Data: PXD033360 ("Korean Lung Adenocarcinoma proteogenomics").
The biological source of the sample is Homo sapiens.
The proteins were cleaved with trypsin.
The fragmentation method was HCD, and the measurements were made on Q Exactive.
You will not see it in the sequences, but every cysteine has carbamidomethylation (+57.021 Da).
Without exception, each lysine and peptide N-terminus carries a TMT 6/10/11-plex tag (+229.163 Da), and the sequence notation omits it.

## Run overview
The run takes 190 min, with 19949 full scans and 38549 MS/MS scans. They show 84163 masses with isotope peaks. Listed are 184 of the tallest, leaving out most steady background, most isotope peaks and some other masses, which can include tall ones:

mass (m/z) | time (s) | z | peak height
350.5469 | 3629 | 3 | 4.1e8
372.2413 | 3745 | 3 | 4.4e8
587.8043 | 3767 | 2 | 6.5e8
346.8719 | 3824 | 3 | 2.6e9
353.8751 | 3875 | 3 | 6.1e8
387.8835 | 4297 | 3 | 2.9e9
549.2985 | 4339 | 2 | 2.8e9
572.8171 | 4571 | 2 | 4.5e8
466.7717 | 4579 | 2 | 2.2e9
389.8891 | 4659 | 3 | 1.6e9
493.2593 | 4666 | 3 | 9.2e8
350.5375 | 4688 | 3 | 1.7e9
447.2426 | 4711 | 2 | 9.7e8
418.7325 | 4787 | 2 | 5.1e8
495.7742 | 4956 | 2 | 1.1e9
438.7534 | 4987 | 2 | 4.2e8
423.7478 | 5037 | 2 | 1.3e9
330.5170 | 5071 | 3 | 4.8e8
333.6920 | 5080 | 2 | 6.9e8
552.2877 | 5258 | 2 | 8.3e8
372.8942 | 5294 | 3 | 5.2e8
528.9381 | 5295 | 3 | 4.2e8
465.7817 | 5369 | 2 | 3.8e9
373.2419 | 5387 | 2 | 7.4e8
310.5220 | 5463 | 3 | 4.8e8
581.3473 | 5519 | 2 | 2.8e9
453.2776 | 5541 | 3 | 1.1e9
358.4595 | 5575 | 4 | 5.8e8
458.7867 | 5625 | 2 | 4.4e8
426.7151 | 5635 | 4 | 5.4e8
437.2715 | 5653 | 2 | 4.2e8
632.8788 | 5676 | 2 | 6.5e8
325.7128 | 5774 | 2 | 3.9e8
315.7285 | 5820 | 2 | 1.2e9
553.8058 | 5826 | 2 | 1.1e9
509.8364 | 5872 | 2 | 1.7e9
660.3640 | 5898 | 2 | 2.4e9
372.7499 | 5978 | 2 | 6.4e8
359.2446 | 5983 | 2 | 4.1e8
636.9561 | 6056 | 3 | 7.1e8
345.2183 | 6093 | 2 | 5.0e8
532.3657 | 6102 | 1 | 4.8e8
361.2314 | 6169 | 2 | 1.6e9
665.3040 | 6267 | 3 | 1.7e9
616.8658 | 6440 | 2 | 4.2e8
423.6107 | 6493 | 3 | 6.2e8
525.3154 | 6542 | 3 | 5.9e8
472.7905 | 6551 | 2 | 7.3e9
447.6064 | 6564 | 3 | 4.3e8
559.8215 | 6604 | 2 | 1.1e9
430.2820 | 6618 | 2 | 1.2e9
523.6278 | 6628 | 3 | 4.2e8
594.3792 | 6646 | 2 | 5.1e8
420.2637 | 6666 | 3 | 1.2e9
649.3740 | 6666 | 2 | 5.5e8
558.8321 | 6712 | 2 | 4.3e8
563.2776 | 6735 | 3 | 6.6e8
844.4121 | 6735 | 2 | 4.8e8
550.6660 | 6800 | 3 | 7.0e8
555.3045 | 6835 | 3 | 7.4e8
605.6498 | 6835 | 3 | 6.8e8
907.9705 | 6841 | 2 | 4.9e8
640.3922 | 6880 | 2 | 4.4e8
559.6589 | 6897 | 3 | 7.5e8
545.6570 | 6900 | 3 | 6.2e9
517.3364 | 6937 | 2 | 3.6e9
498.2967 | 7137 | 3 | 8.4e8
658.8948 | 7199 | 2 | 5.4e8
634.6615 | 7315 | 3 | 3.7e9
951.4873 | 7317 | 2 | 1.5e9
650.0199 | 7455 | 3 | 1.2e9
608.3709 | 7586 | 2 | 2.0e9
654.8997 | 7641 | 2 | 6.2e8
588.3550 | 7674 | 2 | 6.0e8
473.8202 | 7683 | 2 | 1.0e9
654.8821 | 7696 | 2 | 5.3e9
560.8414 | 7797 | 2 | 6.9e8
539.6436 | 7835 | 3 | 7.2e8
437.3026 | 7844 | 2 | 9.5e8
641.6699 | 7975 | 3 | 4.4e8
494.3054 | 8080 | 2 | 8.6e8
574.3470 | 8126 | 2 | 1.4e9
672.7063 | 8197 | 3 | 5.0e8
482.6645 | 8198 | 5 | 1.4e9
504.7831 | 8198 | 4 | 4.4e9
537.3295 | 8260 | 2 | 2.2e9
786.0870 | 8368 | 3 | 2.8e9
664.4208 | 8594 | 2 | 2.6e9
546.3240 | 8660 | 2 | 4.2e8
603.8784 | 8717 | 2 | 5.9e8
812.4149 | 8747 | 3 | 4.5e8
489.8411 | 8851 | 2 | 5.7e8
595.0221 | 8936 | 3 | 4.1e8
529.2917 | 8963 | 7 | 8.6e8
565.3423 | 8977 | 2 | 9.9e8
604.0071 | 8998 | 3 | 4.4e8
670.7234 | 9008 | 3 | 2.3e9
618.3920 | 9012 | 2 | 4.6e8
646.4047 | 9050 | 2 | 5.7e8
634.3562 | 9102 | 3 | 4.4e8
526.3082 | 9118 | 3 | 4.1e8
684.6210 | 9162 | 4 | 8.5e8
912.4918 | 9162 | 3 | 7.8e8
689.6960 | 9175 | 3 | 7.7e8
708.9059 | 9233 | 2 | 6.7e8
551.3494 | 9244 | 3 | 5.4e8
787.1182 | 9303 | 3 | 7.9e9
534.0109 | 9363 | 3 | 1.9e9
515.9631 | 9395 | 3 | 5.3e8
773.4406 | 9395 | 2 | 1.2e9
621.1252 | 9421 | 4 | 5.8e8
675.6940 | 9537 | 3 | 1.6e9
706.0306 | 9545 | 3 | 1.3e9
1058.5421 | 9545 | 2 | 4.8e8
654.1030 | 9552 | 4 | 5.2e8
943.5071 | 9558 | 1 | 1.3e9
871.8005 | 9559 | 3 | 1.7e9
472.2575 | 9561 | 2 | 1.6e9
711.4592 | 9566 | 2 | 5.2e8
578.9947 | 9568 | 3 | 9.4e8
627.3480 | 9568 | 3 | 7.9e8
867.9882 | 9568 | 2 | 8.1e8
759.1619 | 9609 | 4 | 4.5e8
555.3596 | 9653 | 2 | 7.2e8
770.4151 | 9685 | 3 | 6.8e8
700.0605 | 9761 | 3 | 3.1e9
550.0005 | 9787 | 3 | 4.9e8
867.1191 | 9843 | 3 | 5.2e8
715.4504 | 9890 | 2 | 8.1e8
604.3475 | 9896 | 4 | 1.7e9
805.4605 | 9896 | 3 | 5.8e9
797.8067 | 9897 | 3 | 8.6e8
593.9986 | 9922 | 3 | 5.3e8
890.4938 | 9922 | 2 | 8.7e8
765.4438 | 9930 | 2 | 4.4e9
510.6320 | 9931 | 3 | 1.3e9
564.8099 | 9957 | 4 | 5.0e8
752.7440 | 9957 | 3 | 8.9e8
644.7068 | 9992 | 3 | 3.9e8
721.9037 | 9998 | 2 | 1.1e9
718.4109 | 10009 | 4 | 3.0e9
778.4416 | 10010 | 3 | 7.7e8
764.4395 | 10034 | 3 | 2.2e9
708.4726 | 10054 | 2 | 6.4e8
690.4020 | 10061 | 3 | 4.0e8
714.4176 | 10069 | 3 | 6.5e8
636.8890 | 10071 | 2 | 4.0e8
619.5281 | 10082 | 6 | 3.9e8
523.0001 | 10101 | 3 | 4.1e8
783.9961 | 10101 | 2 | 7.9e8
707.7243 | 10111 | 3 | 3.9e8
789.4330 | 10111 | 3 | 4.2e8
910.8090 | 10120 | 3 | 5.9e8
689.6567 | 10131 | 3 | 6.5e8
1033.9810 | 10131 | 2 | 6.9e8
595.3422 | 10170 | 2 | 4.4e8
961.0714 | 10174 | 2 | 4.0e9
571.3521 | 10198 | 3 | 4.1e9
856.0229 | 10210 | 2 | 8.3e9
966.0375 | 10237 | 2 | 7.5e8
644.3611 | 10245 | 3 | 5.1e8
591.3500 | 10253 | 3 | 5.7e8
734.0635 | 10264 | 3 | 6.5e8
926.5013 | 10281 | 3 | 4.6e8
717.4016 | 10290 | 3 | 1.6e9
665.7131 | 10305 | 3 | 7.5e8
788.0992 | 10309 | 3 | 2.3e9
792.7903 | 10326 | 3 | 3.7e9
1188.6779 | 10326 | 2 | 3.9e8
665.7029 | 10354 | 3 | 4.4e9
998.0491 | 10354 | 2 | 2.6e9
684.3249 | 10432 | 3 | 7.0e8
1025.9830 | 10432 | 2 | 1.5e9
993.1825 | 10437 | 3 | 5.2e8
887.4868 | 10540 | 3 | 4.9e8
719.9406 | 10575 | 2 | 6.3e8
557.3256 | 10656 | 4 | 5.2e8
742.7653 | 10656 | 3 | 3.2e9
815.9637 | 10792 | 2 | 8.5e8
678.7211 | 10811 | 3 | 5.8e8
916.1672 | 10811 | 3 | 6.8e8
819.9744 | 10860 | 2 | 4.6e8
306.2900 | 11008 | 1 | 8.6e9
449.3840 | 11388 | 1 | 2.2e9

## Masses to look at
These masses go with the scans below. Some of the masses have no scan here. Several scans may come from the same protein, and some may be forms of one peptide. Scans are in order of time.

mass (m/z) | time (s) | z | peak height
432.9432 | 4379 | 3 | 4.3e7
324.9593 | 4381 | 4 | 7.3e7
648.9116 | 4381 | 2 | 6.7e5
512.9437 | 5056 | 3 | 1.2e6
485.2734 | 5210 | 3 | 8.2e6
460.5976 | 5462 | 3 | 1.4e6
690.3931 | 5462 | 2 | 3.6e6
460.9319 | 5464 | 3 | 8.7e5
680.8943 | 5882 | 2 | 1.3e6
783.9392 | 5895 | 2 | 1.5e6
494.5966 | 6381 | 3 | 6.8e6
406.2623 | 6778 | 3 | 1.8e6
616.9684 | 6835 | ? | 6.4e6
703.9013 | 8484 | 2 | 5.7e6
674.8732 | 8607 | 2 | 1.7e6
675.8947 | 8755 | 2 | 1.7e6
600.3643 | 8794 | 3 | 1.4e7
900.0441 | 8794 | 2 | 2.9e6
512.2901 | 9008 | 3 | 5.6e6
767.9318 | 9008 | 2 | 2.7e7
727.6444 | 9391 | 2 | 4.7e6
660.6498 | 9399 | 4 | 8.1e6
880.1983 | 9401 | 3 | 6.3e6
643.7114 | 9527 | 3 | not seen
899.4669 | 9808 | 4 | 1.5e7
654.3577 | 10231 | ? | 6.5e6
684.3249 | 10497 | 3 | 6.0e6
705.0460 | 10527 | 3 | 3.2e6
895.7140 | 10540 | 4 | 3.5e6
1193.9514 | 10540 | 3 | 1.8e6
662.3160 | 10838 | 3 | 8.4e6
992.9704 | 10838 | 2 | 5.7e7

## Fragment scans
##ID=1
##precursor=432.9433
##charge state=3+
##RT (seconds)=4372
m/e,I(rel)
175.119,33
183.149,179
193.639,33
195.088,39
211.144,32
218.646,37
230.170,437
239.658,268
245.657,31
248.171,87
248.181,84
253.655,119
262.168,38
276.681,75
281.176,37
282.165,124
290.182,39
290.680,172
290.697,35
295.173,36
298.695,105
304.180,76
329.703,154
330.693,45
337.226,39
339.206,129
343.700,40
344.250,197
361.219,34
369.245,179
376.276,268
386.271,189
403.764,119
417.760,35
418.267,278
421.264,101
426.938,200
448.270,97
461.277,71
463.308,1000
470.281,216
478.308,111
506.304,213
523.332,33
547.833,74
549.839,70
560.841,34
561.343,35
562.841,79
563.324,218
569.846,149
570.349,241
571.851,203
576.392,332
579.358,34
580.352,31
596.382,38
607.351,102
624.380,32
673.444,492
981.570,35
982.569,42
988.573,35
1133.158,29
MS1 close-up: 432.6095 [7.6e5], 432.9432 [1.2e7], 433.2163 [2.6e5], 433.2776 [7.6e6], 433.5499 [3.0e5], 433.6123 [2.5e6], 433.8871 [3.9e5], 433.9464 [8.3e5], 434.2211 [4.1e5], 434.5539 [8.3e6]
ID: RHTPLSK
Confidence: 99%
Alternative assignments: none in contention
From: Small ubiquitin-related modifier 3 (SUMO3, P55854) (or a close relative)
Explained peaks:
183.149,int. PL-28
193.639,b1^2+
211.144,int. PL
230.170,tag ion
253.655,b2-17^2+
262.168,b2^2+
304.180,b3-17^2+
337.226,y4^2+
361.219,b4^2+
376.276,y1
386.271,b1
417.760,b5^2+
426.938,parent-18^3+
461.277,b6^2+
463.308,y2
506.304,b2-17
523.332,b2
576.392,y3
596.382,a3
607.351,b3-17
624.380,b3
673.444,y4

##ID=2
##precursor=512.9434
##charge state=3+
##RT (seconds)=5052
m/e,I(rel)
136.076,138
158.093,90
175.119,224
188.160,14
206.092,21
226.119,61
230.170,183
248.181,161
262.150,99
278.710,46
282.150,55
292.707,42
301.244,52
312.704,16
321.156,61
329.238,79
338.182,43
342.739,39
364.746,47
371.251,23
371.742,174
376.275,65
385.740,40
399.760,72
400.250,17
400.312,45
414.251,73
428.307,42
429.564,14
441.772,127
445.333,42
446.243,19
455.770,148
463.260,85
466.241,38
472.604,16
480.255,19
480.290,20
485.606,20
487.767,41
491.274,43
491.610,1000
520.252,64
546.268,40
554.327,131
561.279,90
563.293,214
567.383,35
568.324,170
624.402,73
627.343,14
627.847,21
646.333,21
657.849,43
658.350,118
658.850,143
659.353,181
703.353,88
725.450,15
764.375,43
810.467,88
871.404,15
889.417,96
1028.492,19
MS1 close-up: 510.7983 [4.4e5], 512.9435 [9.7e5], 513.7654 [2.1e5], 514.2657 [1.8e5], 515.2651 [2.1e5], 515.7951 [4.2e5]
ID: VVRGEGM(+15.99)PQYR
Confidence: 99%
Alternative assignments: none in contention
From: DnaJ homolog subfamily A member 2 (DNAJA2, O60884)
Explained peaks:
136.076,imm Y
158.093,y1-17
175.119,y1
230.170,tag ion
282.150,y4^2+
292.707,b3^2+
301.244,a1
312.704,b4-17^2+
321.156,y2-17
329.238,b1
338.182,y2
385.740,b5^2+
400.312,a2
414.251,b6^2+
428.307,b2
466.241,y3
487.767,b7^2+
491.610,parent-64^3+
546.268,y4-17
563.293,y4
567.383,b3-17
624.402,b4-17
646.333,y5-64
703.353,y6-64
810.467,b6-17
889.417,y8-64

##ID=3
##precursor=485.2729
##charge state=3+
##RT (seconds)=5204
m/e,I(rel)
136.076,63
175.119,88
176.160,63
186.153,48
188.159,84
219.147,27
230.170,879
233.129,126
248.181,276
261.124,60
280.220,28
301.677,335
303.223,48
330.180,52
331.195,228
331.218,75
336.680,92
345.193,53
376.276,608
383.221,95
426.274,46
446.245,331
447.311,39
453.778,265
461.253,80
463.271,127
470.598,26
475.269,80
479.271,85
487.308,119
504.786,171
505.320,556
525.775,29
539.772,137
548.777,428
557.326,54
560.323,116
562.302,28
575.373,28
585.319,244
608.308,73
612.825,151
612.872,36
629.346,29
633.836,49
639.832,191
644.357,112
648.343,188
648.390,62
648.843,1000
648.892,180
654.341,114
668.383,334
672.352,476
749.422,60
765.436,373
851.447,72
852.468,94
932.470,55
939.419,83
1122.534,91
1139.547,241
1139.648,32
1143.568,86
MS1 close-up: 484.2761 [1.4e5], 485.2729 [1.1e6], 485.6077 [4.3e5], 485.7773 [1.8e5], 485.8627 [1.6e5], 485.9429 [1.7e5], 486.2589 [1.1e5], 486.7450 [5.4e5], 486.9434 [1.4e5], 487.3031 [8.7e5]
ID: TDRSPYEK
Confidence: 99%
Alternative assignments: none in contention
From: Mucin-1 (MUC1, P15941)
Explained peaks:
136.076,imm Y
230.170,tag ion
233.129,int. PY-28
261.124,int. PY
301.677,b3^2+
303.223,a1
331.218,b1
336.680,b4-17^2+
345.193,b4^2+
376.276,y1
383.221,y4^2+
446.245,b2
479.271,parent-18^3+
487.308,y2-18
504.786,y6^2+
505.320,y2
539.772,b7^2+
562.302,y7^2+
585.319,b3-17
668.383,y3
672.352,b4-17
765.436,y4
852.468,y5
932.470,b6-17

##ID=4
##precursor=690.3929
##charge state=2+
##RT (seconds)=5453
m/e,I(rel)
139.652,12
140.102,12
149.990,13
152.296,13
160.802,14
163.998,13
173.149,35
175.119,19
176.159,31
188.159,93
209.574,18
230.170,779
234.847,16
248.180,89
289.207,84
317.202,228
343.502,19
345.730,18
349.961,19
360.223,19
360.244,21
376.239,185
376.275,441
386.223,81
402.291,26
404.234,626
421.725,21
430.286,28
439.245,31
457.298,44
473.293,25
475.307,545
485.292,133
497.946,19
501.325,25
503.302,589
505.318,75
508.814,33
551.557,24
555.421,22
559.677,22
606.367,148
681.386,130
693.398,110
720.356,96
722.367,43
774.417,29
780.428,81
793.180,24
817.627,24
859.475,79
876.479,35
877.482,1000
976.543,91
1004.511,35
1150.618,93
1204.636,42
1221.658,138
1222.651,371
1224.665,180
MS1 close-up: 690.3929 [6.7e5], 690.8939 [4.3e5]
ID: SSVPSSTEK
Confidence: 99%
Alternative assignments: none in contention
From: Mucin-1 (MUC1, P15941)
Explained peaks:
230.170,tag ion
289.207,a1
317.202,b1
376.239,a2
376.275,y1
386.223,b2-18
404.234,b2
439.245,y6^2+
475.307,a3
485.292,b3-18
503.302,b3
505.318,y2
606.367,y3
681.386,parent-18^2+
693.398,y4
774.417,b6
780.428,y5
859.475,y6-18
877.482,y6
976.543,y7
1004.511,b8

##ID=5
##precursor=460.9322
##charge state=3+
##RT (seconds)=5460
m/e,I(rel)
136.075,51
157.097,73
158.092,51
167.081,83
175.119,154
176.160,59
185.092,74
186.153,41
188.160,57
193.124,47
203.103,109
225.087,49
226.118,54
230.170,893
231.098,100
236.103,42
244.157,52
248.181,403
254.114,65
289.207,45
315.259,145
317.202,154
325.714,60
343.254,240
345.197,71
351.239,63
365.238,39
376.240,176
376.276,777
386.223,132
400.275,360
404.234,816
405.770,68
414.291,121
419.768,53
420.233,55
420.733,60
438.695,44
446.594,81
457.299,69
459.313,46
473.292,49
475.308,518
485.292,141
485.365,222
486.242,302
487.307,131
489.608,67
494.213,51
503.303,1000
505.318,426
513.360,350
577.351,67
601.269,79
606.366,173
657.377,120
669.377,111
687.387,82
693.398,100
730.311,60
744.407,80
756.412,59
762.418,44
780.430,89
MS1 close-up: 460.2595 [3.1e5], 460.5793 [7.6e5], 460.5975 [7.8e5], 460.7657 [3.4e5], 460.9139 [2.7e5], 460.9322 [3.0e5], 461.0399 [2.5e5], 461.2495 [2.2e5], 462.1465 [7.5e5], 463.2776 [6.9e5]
ID: SSVPSSTEK as its M+1 isotope
Confidence: 99%
Alternative assignments: none in contention
From: Mucin-1 (MUC1, P15941)
Explained peaks:
157.097,int. PS-28
167.081,int. PS-18
185.092,int. PS
203.103,int. TE-28
230.170,tag ion
231.098,int. TE
244.157,y2-18^2+
289.207,a1
317.202,b1
376.240,a2
376.276,y1
386.223,b2-18
404.234,b2
475.308,a3
485.292,b3-18
487.307,y2-18
503.303,b3
505.318,y2
606.366,y3
669.377,b5-18
687.387,b5
693.398,y4
756.412,b6-18
762.418,y5-18
780.430,y5

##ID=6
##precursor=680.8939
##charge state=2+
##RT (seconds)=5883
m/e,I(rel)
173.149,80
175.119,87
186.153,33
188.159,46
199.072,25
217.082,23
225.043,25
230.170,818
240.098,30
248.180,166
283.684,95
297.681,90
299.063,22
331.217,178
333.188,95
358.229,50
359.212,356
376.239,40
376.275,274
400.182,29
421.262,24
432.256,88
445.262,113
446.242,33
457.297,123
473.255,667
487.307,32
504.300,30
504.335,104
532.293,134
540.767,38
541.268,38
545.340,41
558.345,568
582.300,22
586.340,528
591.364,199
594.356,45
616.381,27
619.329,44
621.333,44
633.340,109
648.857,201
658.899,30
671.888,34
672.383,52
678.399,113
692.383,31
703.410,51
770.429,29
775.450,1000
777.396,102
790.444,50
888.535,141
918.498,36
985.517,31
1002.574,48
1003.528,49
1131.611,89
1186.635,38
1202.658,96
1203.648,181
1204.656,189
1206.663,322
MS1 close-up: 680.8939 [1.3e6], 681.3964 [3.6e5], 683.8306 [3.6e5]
ID: ENLPSSQK
Confidence: 99%
Alternative assignments: none in contention
From: NEDD4-binding protein 1 (N4BP1, O75113)
Explained peaks:
230.170,tag ion
331.217,a1
359.212,b1
376.275,y1
400.182,int. PSSQ
445.262,a2
473.255,b2
487.307,y2-17
504.335,y2
558.345,a3
586.340,b3
591.364,y3
671.888,parent-18^2+
672.383,parent-17^2+
678.399,y4
770.429,b5
775.450,y5
888.535,y6
985.517,b7
1002.574,y7

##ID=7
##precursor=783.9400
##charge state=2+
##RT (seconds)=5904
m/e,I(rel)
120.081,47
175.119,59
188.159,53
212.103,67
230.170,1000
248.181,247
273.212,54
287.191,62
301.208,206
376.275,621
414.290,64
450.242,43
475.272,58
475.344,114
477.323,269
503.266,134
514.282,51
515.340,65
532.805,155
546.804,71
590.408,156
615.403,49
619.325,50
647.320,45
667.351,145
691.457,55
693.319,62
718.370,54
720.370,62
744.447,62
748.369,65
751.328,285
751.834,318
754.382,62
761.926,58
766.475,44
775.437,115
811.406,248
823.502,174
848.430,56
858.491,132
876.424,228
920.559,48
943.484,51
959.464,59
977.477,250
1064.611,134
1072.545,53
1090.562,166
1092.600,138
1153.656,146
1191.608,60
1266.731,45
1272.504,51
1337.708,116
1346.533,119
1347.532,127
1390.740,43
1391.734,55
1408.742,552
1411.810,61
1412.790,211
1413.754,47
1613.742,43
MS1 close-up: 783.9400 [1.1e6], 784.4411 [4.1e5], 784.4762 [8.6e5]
ID: GSEGSTQTLTK
Confidence: 99%
Alternative assignments: none in contention
From: Protein S100-P (S100P, P25815)
Explained peaks:
230.170,tag ion
287.191,b1
376.275,y1
475.272,a3
477.323,y2
503.266,b3
532.805,y8^2+
590.408,y3
619.325,a5
647.320,b5
691.457,y4
720.370,a6
748.369,b6
775.437,parent-17^2+
848.430,a7
876.424,b7
920.559,y6
959.464,b8-18
977.477,b8
1064.611,y8
1072.545,b9-18
1090.562,b9
1191.608,b10

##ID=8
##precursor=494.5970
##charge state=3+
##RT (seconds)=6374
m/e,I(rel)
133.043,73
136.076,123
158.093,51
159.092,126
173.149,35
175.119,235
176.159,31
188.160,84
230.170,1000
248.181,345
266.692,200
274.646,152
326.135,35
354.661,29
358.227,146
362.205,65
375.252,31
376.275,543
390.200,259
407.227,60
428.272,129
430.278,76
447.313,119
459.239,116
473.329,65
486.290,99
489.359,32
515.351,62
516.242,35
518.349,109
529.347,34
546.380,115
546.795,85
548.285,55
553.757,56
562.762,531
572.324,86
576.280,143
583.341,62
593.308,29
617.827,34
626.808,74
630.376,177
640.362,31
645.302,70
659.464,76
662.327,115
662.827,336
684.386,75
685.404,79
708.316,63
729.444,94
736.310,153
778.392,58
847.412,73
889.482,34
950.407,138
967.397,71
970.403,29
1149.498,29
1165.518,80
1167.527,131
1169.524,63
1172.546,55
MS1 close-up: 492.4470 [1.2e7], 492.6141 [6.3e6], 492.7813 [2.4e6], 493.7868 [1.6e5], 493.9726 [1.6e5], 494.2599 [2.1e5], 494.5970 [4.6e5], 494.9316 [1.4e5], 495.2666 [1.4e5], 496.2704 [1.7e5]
ID: CWCVDRK
Confidence: 95%
Alternative assignments: none in contention
From: Insulin-like growth factor-binding protein 4 (IGFBP4, P22692)
Explained peaks:
133.043,imm C(cam)
159.092,imm W
230.170,tag ion
266.692,y2^2+
362.205,a1
376.275,y1
390.200,b1
515.351,y2-17
546.795,y6^2+
548.285,a2
553.757,b6^2+
576.280,b2
630.376,y3-17
708.316,a3
729.444,y4-17
736.310,b3
889.482,y5-17
950.407,b5

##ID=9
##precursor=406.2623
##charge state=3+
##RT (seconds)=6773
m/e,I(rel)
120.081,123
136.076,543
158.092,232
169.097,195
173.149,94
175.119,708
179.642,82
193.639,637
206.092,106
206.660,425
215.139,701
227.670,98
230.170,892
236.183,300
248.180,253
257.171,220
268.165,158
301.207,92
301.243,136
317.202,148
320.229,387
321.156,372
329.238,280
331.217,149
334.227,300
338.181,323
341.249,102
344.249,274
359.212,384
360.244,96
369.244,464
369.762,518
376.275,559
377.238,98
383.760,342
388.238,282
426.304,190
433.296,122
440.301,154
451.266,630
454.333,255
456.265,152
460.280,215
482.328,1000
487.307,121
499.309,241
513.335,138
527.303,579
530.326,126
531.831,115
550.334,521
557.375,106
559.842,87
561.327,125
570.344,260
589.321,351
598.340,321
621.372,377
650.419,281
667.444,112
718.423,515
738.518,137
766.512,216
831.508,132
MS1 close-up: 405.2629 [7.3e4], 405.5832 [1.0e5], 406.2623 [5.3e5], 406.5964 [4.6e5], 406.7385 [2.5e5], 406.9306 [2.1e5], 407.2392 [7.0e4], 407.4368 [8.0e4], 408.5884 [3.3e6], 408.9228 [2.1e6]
ID: RIPAVIYR
Confidence: 99%
Alternative assignments: none in contention
From: Phosphatidylinositol-3,5-bisphosphate 3-phosphatase MTMR3 (MTMR3, Q13615)
Explained peaks:
136.076,imm Y
158.092,y1-17
175.119,y1
193.639,b1^2+
230.170,tag ion
268.165,int. PAV
321.156,y2-17
334.227,b4^2+
338.181,y2
383.760,b5^2+
440.301,b6^2+
451.266,y3
482.328,b2-17
550.334,y4
621.372,y5
650.419,b4-17
667.444,b4
718.423,y6
738.518,a5
766.512,b5
831.508,y7

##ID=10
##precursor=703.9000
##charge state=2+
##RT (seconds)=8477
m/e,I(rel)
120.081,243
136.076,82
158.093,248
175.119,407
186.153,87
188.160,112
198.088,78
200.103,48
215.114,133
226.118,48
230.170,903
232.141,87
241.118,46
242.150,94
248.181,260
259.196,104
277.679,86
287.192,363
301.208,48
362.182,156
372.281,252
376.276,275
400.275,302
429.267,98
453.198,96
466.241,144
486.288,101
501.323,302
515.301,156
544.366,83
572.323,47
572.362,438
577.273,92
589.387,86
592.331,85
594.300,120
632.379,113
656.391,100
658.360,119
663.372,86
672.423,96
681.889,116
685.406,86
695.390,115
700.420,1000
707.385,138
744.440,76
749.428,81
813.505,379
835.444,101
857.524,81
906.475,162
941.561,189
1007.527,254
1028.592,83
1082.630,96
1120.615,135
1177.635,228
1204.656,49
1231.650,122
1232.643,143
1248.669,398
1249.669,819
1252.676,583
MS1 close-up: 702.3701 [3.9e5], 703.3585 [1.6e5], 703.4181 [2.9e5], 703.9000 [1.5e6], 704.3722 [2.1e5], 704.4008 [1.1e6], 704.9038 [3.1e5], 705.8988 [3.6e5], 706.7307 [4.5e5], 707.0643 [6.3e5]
ID: GLTAQIQSFGR
Confidence: 99%
Alternative assignments: none in contention
From: Golgin subfamily B member 1 (GOLGB1, Q14789)
Explained peaks:
120.081,imm F
158.093,y1-17
175.119,y1
200.103,int. AQ
215.114,y2-17
230.170,tag ion
232.141,y2
242.150,int. QI
259.196,a1
287.192,b1
362.182,y3-17
372.281,a2
400.275,b2
466.241,y4
501.323,b3
544.366,a4
572.362,b4
577.273,y5-17
594.300,y5
672.423,a5
695.390,parent-17^2+
700.420,b5
707.385,y6
813.505,b6
835.444,y7
906.475,y8
941.561,b7
1007.527,y9
1028.592,b8
1120.615,y10

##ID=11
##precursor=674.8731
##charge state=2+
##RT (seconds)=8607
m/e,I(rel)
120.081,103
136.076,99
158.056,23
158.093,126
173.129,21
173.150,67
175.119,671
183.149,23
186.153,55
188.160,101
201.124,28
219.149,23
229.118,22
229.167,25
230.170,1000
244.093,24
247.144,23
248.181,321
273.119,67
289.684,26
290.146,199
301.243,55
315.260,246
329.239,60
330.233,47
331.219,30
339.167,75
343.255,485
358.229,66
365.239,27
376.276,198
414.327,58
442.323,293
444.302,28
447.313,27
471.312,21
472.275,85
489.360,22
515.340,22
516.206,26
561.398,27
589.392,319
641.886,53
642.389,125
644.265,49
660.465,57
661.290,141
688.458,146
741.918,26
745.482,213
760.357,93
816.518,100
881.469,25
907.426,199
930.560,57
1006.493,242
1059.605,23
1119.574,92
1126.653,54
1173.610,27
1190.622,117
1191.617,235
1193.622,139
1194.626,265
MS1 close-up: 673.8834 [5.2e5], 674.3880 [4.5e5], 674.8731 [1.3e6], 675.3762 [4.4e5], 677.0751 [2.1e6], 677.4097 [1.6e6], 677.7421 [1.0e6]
ID: LVFVGANEDR
Confidence: 99%
Alternative assignments: none in contention
From: Peroxisomal ATPase PEX6 (PEX6, Q13608)
Explained peaks:
120.081,imm F
158.093,y1-17
175.119,y1
219.149,int. VF-28
230.170,tag ion
244.093,int. NE
247.144,int. VF
273.119,y2-17
290.146,y2
315.260,a1
343.255,b1
414.327,a2
442.323,b2
516.206,y4-17
561.398,a3
589.392,b3
644.265,y6-17
660.465,a4
661.290,y6
688.458,b4
745.482,b5
760.357,y7
816.518,b6
907.426,y8
930.560,b7
1006.493,y9
1059.605,b8

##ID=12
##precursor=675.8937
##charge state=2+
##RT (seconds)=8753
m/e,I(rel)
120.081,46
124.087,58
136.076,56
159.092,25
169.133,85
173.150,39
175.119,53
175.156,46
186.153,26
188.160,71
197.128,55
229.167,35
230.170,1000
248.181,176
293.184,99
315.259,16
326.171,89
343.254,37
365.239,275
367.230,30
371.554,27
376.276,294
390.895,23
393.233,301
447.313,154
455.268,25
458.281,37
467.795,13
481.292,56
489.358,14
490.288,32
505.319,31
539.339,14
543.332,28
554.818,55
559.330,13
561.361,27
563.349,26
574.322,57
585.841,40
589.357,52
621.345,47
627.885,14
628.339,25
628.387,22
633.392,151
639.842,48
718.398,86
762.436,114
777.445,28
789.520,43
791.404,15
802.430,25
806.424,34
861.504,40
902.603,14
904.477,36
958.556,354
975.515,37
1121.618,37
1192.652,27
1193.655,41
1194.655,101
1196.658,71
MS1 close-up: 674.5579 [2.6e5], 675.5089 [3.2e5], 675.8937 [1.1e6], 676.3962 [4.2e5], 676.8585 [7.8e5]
ID: YPVEWAK
Confidence: 99%
Alternative assignments: none in contention
From: Zinc finger C2HC domain-containing protein 1A (ZC2HC1A, Q96GY0)
Explained peaks:
136.076,imm Y
159.092,imm W
169.133,int. PV-28
197.128,int. PV
230.170,tag ion
326.171,int. PVE
365.239,a1
376.276,y1
393.233,b1
447.313,y2
490.288,b2
561.361,a3
589.357,b3
633.392,y3
718.398,b4
762.436,y4
861.504,y5
904.477,b5
958.556,y6
975.515,b6

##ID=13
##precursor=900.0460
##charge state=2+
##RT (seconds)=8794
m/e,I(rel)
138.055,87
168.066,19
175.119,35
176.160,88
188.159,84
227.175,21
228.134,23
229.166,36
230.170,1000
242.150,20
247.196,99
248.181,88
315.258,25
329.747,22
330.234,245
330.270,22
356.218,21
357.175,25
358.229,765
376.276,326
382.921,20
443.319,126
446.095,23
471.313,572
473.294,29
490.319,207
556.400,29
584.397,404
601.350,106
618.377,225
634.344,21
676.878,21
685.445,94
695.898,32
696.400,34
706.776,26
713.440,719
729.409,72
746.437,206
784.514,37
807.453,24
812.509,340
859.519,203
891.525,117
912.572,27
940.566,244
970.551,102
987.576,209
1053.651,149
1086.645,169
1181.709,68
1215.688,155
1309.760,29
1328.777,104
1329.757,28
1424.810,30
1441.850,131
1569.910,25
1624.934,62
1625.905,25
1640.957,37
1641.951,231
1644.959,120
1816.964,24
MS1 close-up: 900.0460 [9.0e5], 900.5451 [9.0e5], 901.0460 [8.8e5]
ID: QLLEVQLQQNK
Confidence: 99%
Alternative assignments: none in contention
From: Golgin subfamily B member 1 (GOLGB1, Q14789)
Explained peaks:
227.175,int. LL
228.134,int. VQ
230.170,tag ion
242.150,int. QL
330.234,a1
356.218,int. LLE
357.175,int. EVQ
358.229,b1
376.276,y1
443.319,a2
471.313,b2
473.294,y2-17
490.319,y2
556.400,a3
584.397,b3
601.350,y3-17
618.377,y3
685.445,a4
713.440,b4
729.409,y4-17
746.437,y4
784.514,a5
812.509,b5
859.519,y5
891.525,parent-17^2+
912.572,a6
940.566,b6
970.551,y6-17
987.576,y6
1053.651,b7
1086.645,y7
1181.709,b8
1215.688,y8
1309.760,b9
1328.777,y9
1441.850,y10

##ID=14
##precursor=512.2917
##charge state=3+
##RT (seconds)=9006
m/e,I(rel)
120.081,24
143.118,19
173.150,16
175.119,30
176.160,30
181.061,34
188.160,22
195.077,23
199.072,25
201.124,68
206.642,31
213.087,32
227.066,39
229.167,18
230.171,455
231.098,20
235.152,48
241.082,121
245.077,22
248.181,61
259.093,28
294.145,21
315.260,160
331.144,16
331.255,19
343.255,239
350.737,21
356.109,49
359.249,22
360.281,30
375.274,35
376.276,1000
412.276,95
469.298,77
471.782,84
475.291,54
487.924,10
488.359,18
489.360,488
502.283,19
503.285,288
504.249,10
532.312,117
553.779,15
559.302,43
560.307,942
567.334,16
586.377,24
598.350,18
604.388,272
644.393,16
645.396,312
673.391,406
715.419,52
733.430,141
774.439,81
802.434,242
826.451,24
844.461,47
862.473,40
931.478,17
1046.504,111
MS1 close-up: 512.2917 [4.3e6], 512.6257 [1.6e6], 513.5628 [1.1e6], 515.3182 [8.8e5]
ID: ICGLEEDLK
Confidence: 99%
Alternative assignments: none in contention
From: Rho-associated protein kinase 2 (ROCK2, O75116)
Explained peaks:
227.066,int. ED-18
230.171,tag ion
231.098,int. EE-28
241.082,int. EE-18
245.077,int. ED
259.093,int. EE
315.260,a1
331.144,int. CGL
343.255,b1
359.249,y1-17
376.276,y1
475.291,a2
489.360,y2
503.285,b2
532.312,a3
560.307,b3
586.377,y3-18
604.388,y3
645.396,a4
673.391,b4
715.419,y4-18
733.430,y4
774.439,a5
802.434,b5
844.461,y5-18
862.473,y5
931.478,b6
1046.504,b7

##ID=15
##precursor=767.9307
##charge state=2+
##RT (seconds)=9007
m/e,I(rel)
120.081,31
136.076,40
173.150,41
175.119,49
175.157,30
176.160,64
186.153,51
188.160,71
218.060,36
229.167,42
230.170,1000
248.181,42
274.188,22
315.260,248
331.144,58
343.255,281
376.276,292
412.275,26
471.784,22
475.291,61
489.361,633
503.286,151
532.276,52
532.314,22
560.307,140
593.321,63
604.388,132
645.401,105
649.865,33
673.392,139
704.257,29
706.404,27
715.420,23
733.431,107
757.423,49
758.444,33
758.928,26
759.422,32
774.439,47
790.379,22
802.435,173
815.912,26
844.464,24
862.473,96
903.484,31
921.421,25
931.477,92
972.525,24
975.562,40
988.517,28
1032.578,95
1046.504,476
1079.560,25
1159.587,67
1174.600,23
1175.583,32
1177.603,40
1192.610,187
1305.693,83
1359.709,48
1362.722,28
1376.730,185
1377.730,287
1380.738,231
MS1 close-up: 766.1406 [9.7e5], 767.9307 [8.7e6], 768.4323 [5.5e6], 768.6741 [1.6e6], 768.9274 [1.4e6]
The same neutral mass as scan 14, at another charge and at about the same time. The peaks in common include that scan's b5, b6, b7, y1, y2, y3, y4 and y5.
ID: ICGLEEDLK
Confidence: 99%
Alternative assignments: none in contention
From: Rho-associated protein kinase 2 (ROCK2, O75116)
Explained peaks:
218.060,int. CG
230.170,tag ion
315.260,a1
331.144,int. CGL
343.255,b1
376.276,y1
475.291,a2
489.361,y2
503.286,b2
532.314,a3
560.307,b3
604.388,y3
645.401,a4
673.392,b4
715.420,y4-18
733.431,y4
758.928,parent-18^2+
759.422,parent-17^2+
774.439,a5
802.435,b5
844.464,y5-18
862.473,y5
903.484,a6
931.477,b6
975.562,y6
1032.578,y7
1046.504,b7
1159.587,b8
1174.600,y8-18
1175.583,y8-17
1192.610,y8

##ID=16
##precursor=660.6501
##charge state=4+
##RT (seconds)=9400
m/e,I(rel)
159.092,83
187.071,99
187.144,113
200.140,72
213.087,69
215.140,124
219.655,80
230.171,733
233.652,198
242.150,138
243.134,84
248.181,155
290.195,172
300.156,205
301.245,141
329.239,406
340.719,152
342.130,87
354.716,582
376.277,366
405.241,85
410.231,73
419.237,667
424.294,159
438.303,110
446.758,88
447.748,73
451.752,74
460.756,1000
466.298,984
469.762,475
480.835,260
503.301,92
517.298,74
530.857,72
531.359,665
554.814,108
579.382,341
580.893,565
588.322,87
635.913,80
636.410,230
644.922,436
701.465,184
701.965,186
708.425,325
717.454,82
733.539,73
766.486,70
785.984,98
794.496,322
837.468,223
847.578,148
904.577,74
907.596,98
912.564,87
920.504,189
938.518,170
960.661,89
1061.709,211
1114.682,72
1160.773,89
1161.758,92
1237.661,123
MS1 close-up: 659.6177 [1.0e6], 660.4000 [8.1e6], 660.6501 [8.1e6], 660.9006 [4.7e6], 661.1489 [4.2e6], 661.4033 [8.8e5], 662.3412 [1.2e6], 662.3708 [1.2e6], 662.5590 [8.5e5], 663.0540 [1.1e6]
ID: VHLEETIGEIQVTLNKK as its M+1 isotope
Confidence: 99%
Alternative assignments: none in contention
From: Golgin subfamily B member 1 (GOLGB1, Q14789)
Explained peaks:
187.071,int. GE
187.144,int. TI-28
215.140,int. TI
230.171,tag ion
233.652,b2^2+
242.150,int. IQ
243.134,int. LE
290.195,b3^2+
300.156,int. IGE
301.245,a1
329.239,b1
354.716,b4^2+
376.277,y1
410.231,b5-18^2+
419.237,b5^2+
424.294,y3^2+
438.303,a2
460.756,b6-18^2+
466.298,b2
469.762,b6^2+
480.835,y4^2+
517.298,b7-18^2+
531.359,y5^2+
554.814,b8^2+
579.382,b3
580.893,y6^2+
635.913,y7-18^2+
636.410,y7-17^2+
644.922,y7^2+
701.465,y8^2+
701.965,y8^2+ iso1
708.425,b4
733.539,y2
785.984,y10-17^2+
794.496,y10^2+
837.468,b5
847.578,y3
920.504,b6-18
938.518,b6
960.661,y4
1061.709,y5
1160.773,y6
1237.661,b9

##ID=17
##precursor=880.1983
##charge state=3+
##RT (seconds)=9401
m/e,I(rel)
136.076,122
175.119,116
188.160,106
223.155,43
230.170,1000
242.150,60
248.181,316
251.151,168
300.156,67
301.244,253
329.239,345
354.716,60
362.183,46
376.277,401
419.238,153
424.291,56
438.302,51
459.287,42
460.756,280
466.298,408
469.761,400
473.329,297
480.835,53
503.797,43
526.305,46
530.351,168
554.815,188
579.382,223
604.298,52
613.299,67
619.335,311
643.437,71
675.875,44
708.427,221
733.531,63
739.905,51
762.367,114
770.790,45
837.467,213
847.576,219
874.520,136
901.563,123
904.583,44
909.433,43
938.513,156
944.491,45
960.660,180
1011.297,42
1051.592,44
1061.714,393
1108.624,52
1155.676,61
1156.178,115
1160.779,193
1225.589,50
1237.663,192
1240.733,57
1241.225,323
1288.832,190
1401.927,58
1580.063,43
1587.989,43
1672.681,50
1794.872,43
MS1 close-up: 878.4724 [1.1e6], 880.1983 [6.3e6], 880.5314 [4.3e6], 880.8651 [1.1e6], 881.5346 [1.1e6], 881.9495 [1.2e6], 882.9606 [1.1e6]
ID: VHLEETIGEIQVTLNKK
Confidence: 99%
Alternative assignments: none in contention
From: Golgin subfamily B member 1 (GOLGB1, Q14789)
Explained peaks:
223.155,int. HL-28
230.170,tag ion
242.150,int. IQ
251.151,int. HL
300.156,int. IGE
301.244,a1
329.239,b1
354.716,b4^2+
376.277,y1
419.238,b5^2+
424.291,y3^2+
438.302,a2
460.756,b6-18^2+
466.298,b2
469.761,b6^2+
480.835,y4^2+
526.305,b7^2+
554.815,b8^2+
579.382,b3
619.335,b9^2+
675.875,b10^2+
708.427,b4
733.531,y2
739.905,b11^2+
770.790,y16^3+
837.467,b5
847.576,y3
874.520,parent-17^3+
901.563,y12^2+
938.513,b6
960.660,y4
1051.592,b7
1061.714,y5
1108.624,b8
1155.676,y16^2+
1156.178,y16^2+ iso1
1160.779,y6
1237.663,b9
1288.832,y7
1401.927,y8
1587.989,y10

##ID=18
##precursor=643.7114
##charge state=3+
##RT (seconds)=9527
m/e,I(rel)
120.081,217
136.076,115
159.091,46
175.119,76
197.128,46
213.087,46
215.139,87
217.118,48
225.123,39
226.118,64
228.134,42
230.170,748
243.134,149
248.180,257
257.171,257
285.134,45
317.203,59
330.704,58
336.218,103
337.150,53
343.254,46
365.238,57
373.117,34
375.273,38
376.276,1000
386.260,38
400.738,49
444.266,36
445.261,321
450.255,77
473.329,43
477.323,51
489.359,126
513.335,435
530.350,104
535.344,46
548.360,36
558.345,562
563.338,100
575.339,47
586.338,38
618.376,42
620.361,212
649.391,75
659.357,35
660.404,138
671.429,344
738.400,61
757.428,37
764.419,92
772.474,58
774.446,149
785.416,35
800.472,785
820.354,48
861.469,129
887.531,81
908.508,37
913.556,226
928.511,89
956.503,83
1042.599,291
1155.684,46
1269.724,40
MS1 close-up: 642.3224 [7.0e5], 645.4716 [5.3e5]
ID: SQILELELNFHK
Confidence: 99%
Alternative assignments: none in contention
From: Golgin subfamily B member 1 (GOLGB1, Q14789)
Explained peaks:
120.081,imm F
215.139,int. LE-28
225.123,int. LE-18
228.134,int. LN
230.170,tag ion
243.134,int. LE
257.171,y2^2+
285.134,int. FH
317.203,b1
330.704,y3^2+
376.276,y1
444.266,y5^2+
445.261,b2
513.335,y2
530.350,a3
558.345,b3
660.404,y3
671.429,b4
772.474,a5
774.446,y4
800.472,b5
887.531,y5
913.556,b6
1042.599,b7
1155.684,b8
1269.724,b9

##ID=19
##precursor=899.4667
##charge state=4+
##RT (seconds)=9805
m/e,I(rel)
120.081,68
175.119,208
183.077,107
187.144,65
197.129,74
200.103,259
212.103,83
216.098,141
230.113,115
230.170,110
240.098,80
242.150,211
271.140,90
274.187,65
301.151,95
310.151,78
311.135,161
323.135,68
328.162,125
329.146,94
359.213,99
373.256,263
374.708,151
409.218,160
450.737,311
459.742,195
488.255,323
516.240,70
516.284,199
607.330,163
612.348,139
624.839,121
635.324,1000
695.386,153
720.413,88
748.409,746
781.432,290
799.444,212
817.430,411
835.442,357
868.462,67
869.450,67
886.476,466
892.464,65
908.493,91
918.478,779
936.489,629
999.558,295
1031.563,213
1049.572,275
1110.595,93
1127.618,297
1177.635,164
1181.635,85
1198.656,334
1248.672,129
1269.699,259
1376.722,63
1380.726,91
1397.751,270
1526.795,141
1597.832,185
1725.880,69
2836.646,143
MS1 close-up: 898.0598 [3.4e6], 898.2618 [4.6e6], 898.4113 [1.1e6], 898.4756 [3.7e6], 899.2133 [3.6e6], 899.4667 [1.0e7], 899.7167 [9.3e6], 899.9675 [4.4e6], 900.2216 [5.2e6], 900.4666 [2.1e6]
ID: EEFISTLQAQLSQTQAEQAAQLSSM(+15.99)QQVVR
Confidence: 90%
Alternative assignments: none in contention
From: a variant or close relative of Golgin subfamily B member 1 (GOLGB1, Q14789)
Explained peaks:
120.081,imm F
175.119,y1
200.103,int. QA
212.103,int. QT-18
216.098,int. SQ
230.113,int. QT
230.170,tag ion
242.150,int. LQ
271.140,int. QAA
274.187,y2
301.151,int. TQA
311.135,int. QAE-18
328.162,int. QAQ
329.146,int. QAE
359.213,b1
373.256,y3
488.255,b2
607.330,a3
612.348,y5-17
635.324,b3
720.413,a4
748.409,b4
799.444,y7-64
817.430,b5-18
835.442,b5
886.476,y8-64
908.493,a6
918.478,b6-18
936.489,b6
999.558,y9-64
1031.563,b7-18
1049.572,b7
1127.618,y10-64
1177.635,b8
1198.656,y11-64
1248.672,b9
1269.699,y12-64
1376.722,b10
1397.751,y13-64
1526.795,y14-64
1597.832,y15-64
1725.880,y16-64

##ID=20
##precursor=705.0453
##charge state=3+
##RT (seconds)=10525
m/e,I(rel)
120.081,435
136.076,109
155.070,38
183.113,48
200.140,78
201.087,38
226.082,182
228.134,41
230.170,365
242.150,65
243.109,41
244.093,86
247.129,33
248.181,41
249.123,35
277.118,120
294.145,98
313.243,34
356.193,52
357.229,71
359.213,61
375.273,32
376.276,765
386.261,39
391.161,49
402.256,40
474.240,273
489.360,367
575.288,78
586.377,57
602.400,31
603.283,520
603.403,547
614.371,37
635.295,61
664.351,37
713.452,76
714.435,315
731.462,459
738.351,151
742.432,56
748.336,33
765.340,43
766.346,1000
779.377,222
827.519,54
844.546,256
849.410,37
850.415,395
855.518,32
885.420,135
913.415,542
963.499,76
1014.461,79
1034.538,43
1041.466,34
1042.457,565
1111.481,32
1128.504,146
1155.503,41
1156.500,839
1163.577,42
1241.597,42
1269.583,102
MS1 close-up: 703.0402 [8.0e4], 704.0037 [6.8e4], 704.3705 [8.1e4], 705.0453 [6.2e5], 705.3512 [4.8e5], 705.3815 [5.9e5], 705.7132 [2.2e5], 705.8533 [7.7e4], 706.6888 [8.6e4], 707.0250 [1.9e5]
ID: EDEYFENIIQNLK
Confidence: 99%
Alternative assignments: none in contention
From: Neprilysin (MME, P08473)
Explained peaks:
120.081,imm F
136.076,imm Y
200.140,int. NI-28
226.082,int. EN-18
228.134,int. NI
230.170,tag ion
242.150,int. IQ
243.109,int. QN
244.093,int. EN
249.123,int. FE-28
277.118,int. FE
356.193,int. IQN
359.213,b1
376.276,y1
391.161,int. FEN
474.240,b2
489.360,y2
575.288,a3
586.377,y3-17
603.283,b3
603.403,y3
713.452,y4-18
714.435,y4-17
731.462,y4
738.351,a4
748.336,b4-18
766.346,b4
827.519,y5-17
844.546,y5
885.420,a5
913.415,b5
1014.461,a6
1042.457,b6
1128.504,a7
1156.500,b7
1241.597,a8
1269.583,b8

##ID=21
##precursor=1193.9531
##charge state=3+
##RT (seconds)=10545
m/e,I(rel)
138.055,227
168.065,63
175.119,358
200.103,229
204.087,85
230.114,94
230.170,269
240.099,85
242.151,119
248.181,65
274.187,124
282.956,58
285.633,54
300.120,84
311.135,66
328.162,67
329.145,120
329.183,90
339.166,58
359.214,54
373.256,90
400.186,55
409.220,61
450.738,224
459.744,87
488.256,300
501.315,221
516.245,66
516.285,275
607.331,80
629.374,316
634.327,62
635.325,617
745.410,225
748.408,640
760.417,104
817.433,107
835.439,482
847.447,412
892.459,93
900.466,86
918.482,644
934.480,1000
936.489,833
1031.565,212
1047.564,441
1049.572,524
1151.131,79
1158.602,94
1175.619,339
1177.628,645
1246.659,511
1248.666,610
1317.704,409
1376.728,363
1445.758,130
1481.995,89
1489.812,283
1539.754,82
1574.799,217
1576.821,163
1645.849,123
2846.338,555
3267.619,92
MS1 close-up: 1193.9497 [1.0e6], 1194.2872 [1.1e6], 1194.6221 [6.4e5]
ID: EEFISTLQAQLSQTQAEQAAQLSSMQQVVR as its M+1 isotope
Confidence: 98%
Alternative assignments: none in contention
From: a variant or close relative of Golgin subfamily B member 1 (GOLGB1, Q14789)
Explained peaks:
175.119,y1
200.103,int. QA
230.114,int. QT
230.170,tag ion
242.151,int. LQ
274.187,y2
311.135,int. QAE-18
328.162,int. QAQ
329.145,int. QAE
329.183,int. QLS
359.214,b1
373.256,y3
400.186,int. AEQA
488.256,b2
501.315,y4
607.331,a3
629.374,y5
635.325,b3
748.408,b4
760.417,y6
817.433,b5-18
835.439,b5
847.447,y7
918.482,b6-18
934.480,y8
936.489,b6
1031.565,b7-18
1047.564,y9
1049.572,b7
1158.602,y10-17
1175.619,y10
1177.628,b8
1246.659,y11
1248.666,b9
1317.704,y12
1376.728,b10
1445.758,y13
1489.812,b11
1574.799,y14
1645.849,y15

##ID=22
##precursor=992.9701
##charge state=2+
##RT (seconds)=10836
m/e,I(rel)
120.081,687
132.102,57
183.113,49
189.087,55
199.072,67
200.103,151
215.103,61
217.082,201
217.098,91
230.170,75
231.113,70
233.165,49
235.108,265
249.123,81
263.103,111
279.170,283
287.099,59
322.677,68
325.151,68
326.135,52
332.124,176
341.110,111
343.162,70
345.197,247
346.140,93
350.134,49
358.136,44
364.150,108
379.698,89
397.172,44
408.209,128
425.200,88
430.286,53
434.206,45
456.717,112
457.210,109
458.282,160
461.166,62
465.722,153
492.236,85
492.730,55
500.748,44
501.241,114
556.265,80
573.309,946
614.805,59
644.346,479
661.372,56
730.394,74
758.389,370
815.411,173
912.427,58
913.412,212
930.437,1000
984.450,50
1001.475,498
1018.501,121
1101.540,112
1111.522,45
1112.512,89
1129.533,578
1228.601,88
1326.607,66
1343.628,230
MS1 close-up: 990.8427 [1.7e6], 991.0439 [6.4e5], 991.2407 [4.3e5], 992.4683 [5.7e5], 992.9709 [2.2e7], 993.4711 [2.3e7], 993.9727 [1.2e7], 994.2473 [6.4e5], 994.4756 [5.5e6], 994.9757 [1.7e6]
ID: DLDANGDAQVDFSEFI
Confidence: 99%
Alternative assignments: none in contention
From: Protein S100-P (S100P, P25815)
Explained peaks:
120.081,imm F
132.102,y1
189.087,int. SE-28
199.072,int. SE-18
200.103,int. AQ
215.103,int. VD
217.082,int. SE
217.098,int. FS-18
230.170,tag ion
235.108,int. FS
263.103,int. DF
279.170,y2
287.099,int. NGD
332.124,int. DFS-18
343.162,int. QVD
345.197,b1
346.140,int. FSE-18
350.134,int. DFS
358.136,int. DANG
364.150,int. FSE
408.209,y3
430.286,a2
458.282,b2
573.309,b3
644.346,b4
730.394,a5
758.389,b5
815.411,b6
912.427,b7-18
913.412,b7-17
930.437,b7
1001.475,b8
1101.540,a9
1111.522,b9-18
1112.512,b9-17
1129.533,b9
1228.601,b10
1326.607,b11-17
1343.628,b11

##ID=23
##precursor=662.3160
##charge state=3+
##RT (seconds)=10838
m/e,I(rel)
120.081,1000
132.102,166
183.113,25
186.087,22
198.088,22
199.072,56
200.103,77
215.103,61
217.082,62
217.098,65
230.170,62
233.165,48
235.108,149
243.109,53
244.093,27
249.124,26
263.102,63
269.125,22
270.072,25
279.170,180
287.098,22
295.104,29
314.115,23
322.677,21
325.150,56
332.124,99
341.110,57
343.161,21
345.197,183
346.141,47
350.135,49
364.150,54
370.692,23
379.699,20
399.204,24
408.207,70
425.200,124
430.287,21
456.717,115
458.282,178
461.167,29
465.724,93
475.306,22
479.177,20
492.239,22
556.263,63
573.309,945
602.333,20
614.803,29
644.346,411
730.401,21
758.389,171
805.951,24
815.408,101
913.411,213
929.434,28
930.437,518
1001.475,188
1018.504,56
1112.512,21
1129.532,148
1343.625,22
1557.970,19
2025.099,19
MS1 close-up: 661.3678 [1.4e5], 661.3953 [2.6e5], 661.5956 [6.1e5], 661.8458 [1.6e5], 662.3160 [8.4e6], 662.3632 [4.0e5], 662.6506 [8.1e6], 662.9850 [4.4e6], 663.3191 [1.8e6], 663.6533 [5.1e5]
Same neutral mass as scan 22, at another charge and at about the same time. Shared peaks include scan 22's b5, b6, b7, b8, b9, b11, y1 and y2.
ID: DLDANGDAQVDFSEFI
Confidence: 99%
Alternative assignments: none in contention
From: Protein S100-P (S100P, P25815)
Explained peaks:
120.081,imm F
132.102,y1
186.087,int. AN
199.072,int. SE-18
200.103,int. AQ
215.103,int. VD
217.082,int. SE
217.098,int. FS-18
230.170,tag ion
235.108,int. FS
243.109,int. ANG
244.093,int. GDA
263.102,int. DF
279.170,y2
287.098,int. NGD
332.124,int. DFS-18
343.161,int. QVD
345.197,b1
346.141,int. FSE-18
350.135,int. DFS
364.150,int. FSE
430.287,a2
458.282,b2
479.177,int. DFSE
573.309,b3
644.346,b4
758.389,b5
815.408,b6
913.411,b7-17
930.437,b7
1001.475,b8
1112.512,b9-17
1129.532,b9
1343.625,b11

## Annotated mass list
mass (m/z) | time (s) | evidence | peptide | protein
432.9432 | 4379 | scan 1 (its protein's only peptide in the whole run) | RHTPLSK | SUMO3 (or a close relative) (rests on one peptide)
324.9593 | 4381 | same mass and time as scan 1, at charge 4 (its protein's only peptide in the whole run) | RHTPLSK | SUMO3 (or a close relative) (rests on one peptide)
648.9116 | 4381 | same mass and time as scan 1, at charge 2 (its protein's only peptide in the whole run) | RHTPLSK | SUMO3 (or a close relative) (rests on one peptide)
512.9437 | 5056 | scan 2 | VVRGEGM(+15.99)PQYR | DNAJA2
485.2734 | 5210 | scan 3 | TDRSPYEK | MUC1
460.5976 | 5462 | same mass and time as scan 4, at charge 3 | SSVPSSTEK | MUC1
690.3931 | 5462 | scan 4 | SSVPSSTEK | MUC1
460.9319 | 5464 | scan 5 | SSVPSSTEK as its M+1 isotope | MUC1
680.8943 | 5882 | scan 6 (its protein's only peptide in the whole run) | ENLPSSQK | N4BP1 (rests on one peptide)
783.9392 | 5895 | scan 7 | GSEGSTQTLTK | S100P
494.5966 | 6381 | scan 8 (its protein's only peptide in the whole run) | CWCVDRK | IGFBP4 (rests on one peptide)
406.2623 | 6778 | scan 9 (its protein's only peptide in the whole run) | RIPAVIYR | MTMR3 (rests on one peptide)
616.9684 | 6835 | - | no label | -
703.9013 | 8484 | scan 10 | GLTAQIQSFGR | GOLGB1
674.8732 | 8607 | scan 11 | LVFVGANEDR | PEX6
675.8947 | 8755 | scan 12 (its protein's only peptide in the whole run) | YPVEWAK | ZC2HC1A (rests on one peptide)
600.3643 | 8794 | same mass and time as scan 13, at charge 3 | QLLEVQLQQNK | GOLGB1
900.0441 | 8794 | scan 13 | QLLEVQLQQNK | GOLGB1
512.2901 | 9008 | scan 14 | ICGLEEDLK | ROCK2
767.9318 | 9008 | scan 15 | ICGLEEDLK | ROCK2
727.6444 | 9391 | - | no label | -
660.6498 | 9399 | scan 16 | VHLEETIGEIQVTLNKK as its M+1 isotope | GOLGB1
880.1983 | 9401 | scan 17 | VHLEETIGEIQVTLNKK | GOLGB1
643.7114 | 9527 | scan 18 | SQILELELNFHK | GOLGB1
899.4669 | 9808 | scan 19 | EEFISTLQAQLSQTQAEQAAQLSSM(+15.99)QQVVR | a variant or close relative of GOLGB1
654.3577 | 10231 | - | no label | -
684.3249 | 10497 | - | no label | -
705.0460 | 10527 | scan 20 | EDEYFENIIQNLK | MME
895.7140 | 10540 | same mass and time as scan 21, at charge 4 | EEFISTLQAQLSQTQAEQAAQLSSMQQVVR as its M+1 isotope | a variant or close relative of GOLGB1
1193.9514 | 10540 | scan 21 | EEFISTLQAQLSQTQAEQAAQLSSMQQVVR as its M+1 isotope | a variant or close relative of GOLGB1
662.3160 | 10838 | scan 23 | DLDANGDAQVDFSEFI | S100P
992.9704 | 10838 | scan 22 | DLDANGDAQVDFSEFI | S100P

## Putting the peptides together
- Scans 3, 4 and 5: 2 peptides of Mucin-1 (MUC1, P15941). These scans cover residues 43-51 and 1224-1231 of its 1255 residues.
- Scans 7, 22 and 23: 2 peptides of Protein S100-P (S100P, P25815). These scans cover residues 20-30 and 60-75 of its 95 residues.
- Scans 10, 13, 16, 17, 18, 19 and 21: 5 peptides of Golgin subfamily B member 1 (GOLGB1, Q14789) or of its close relatives.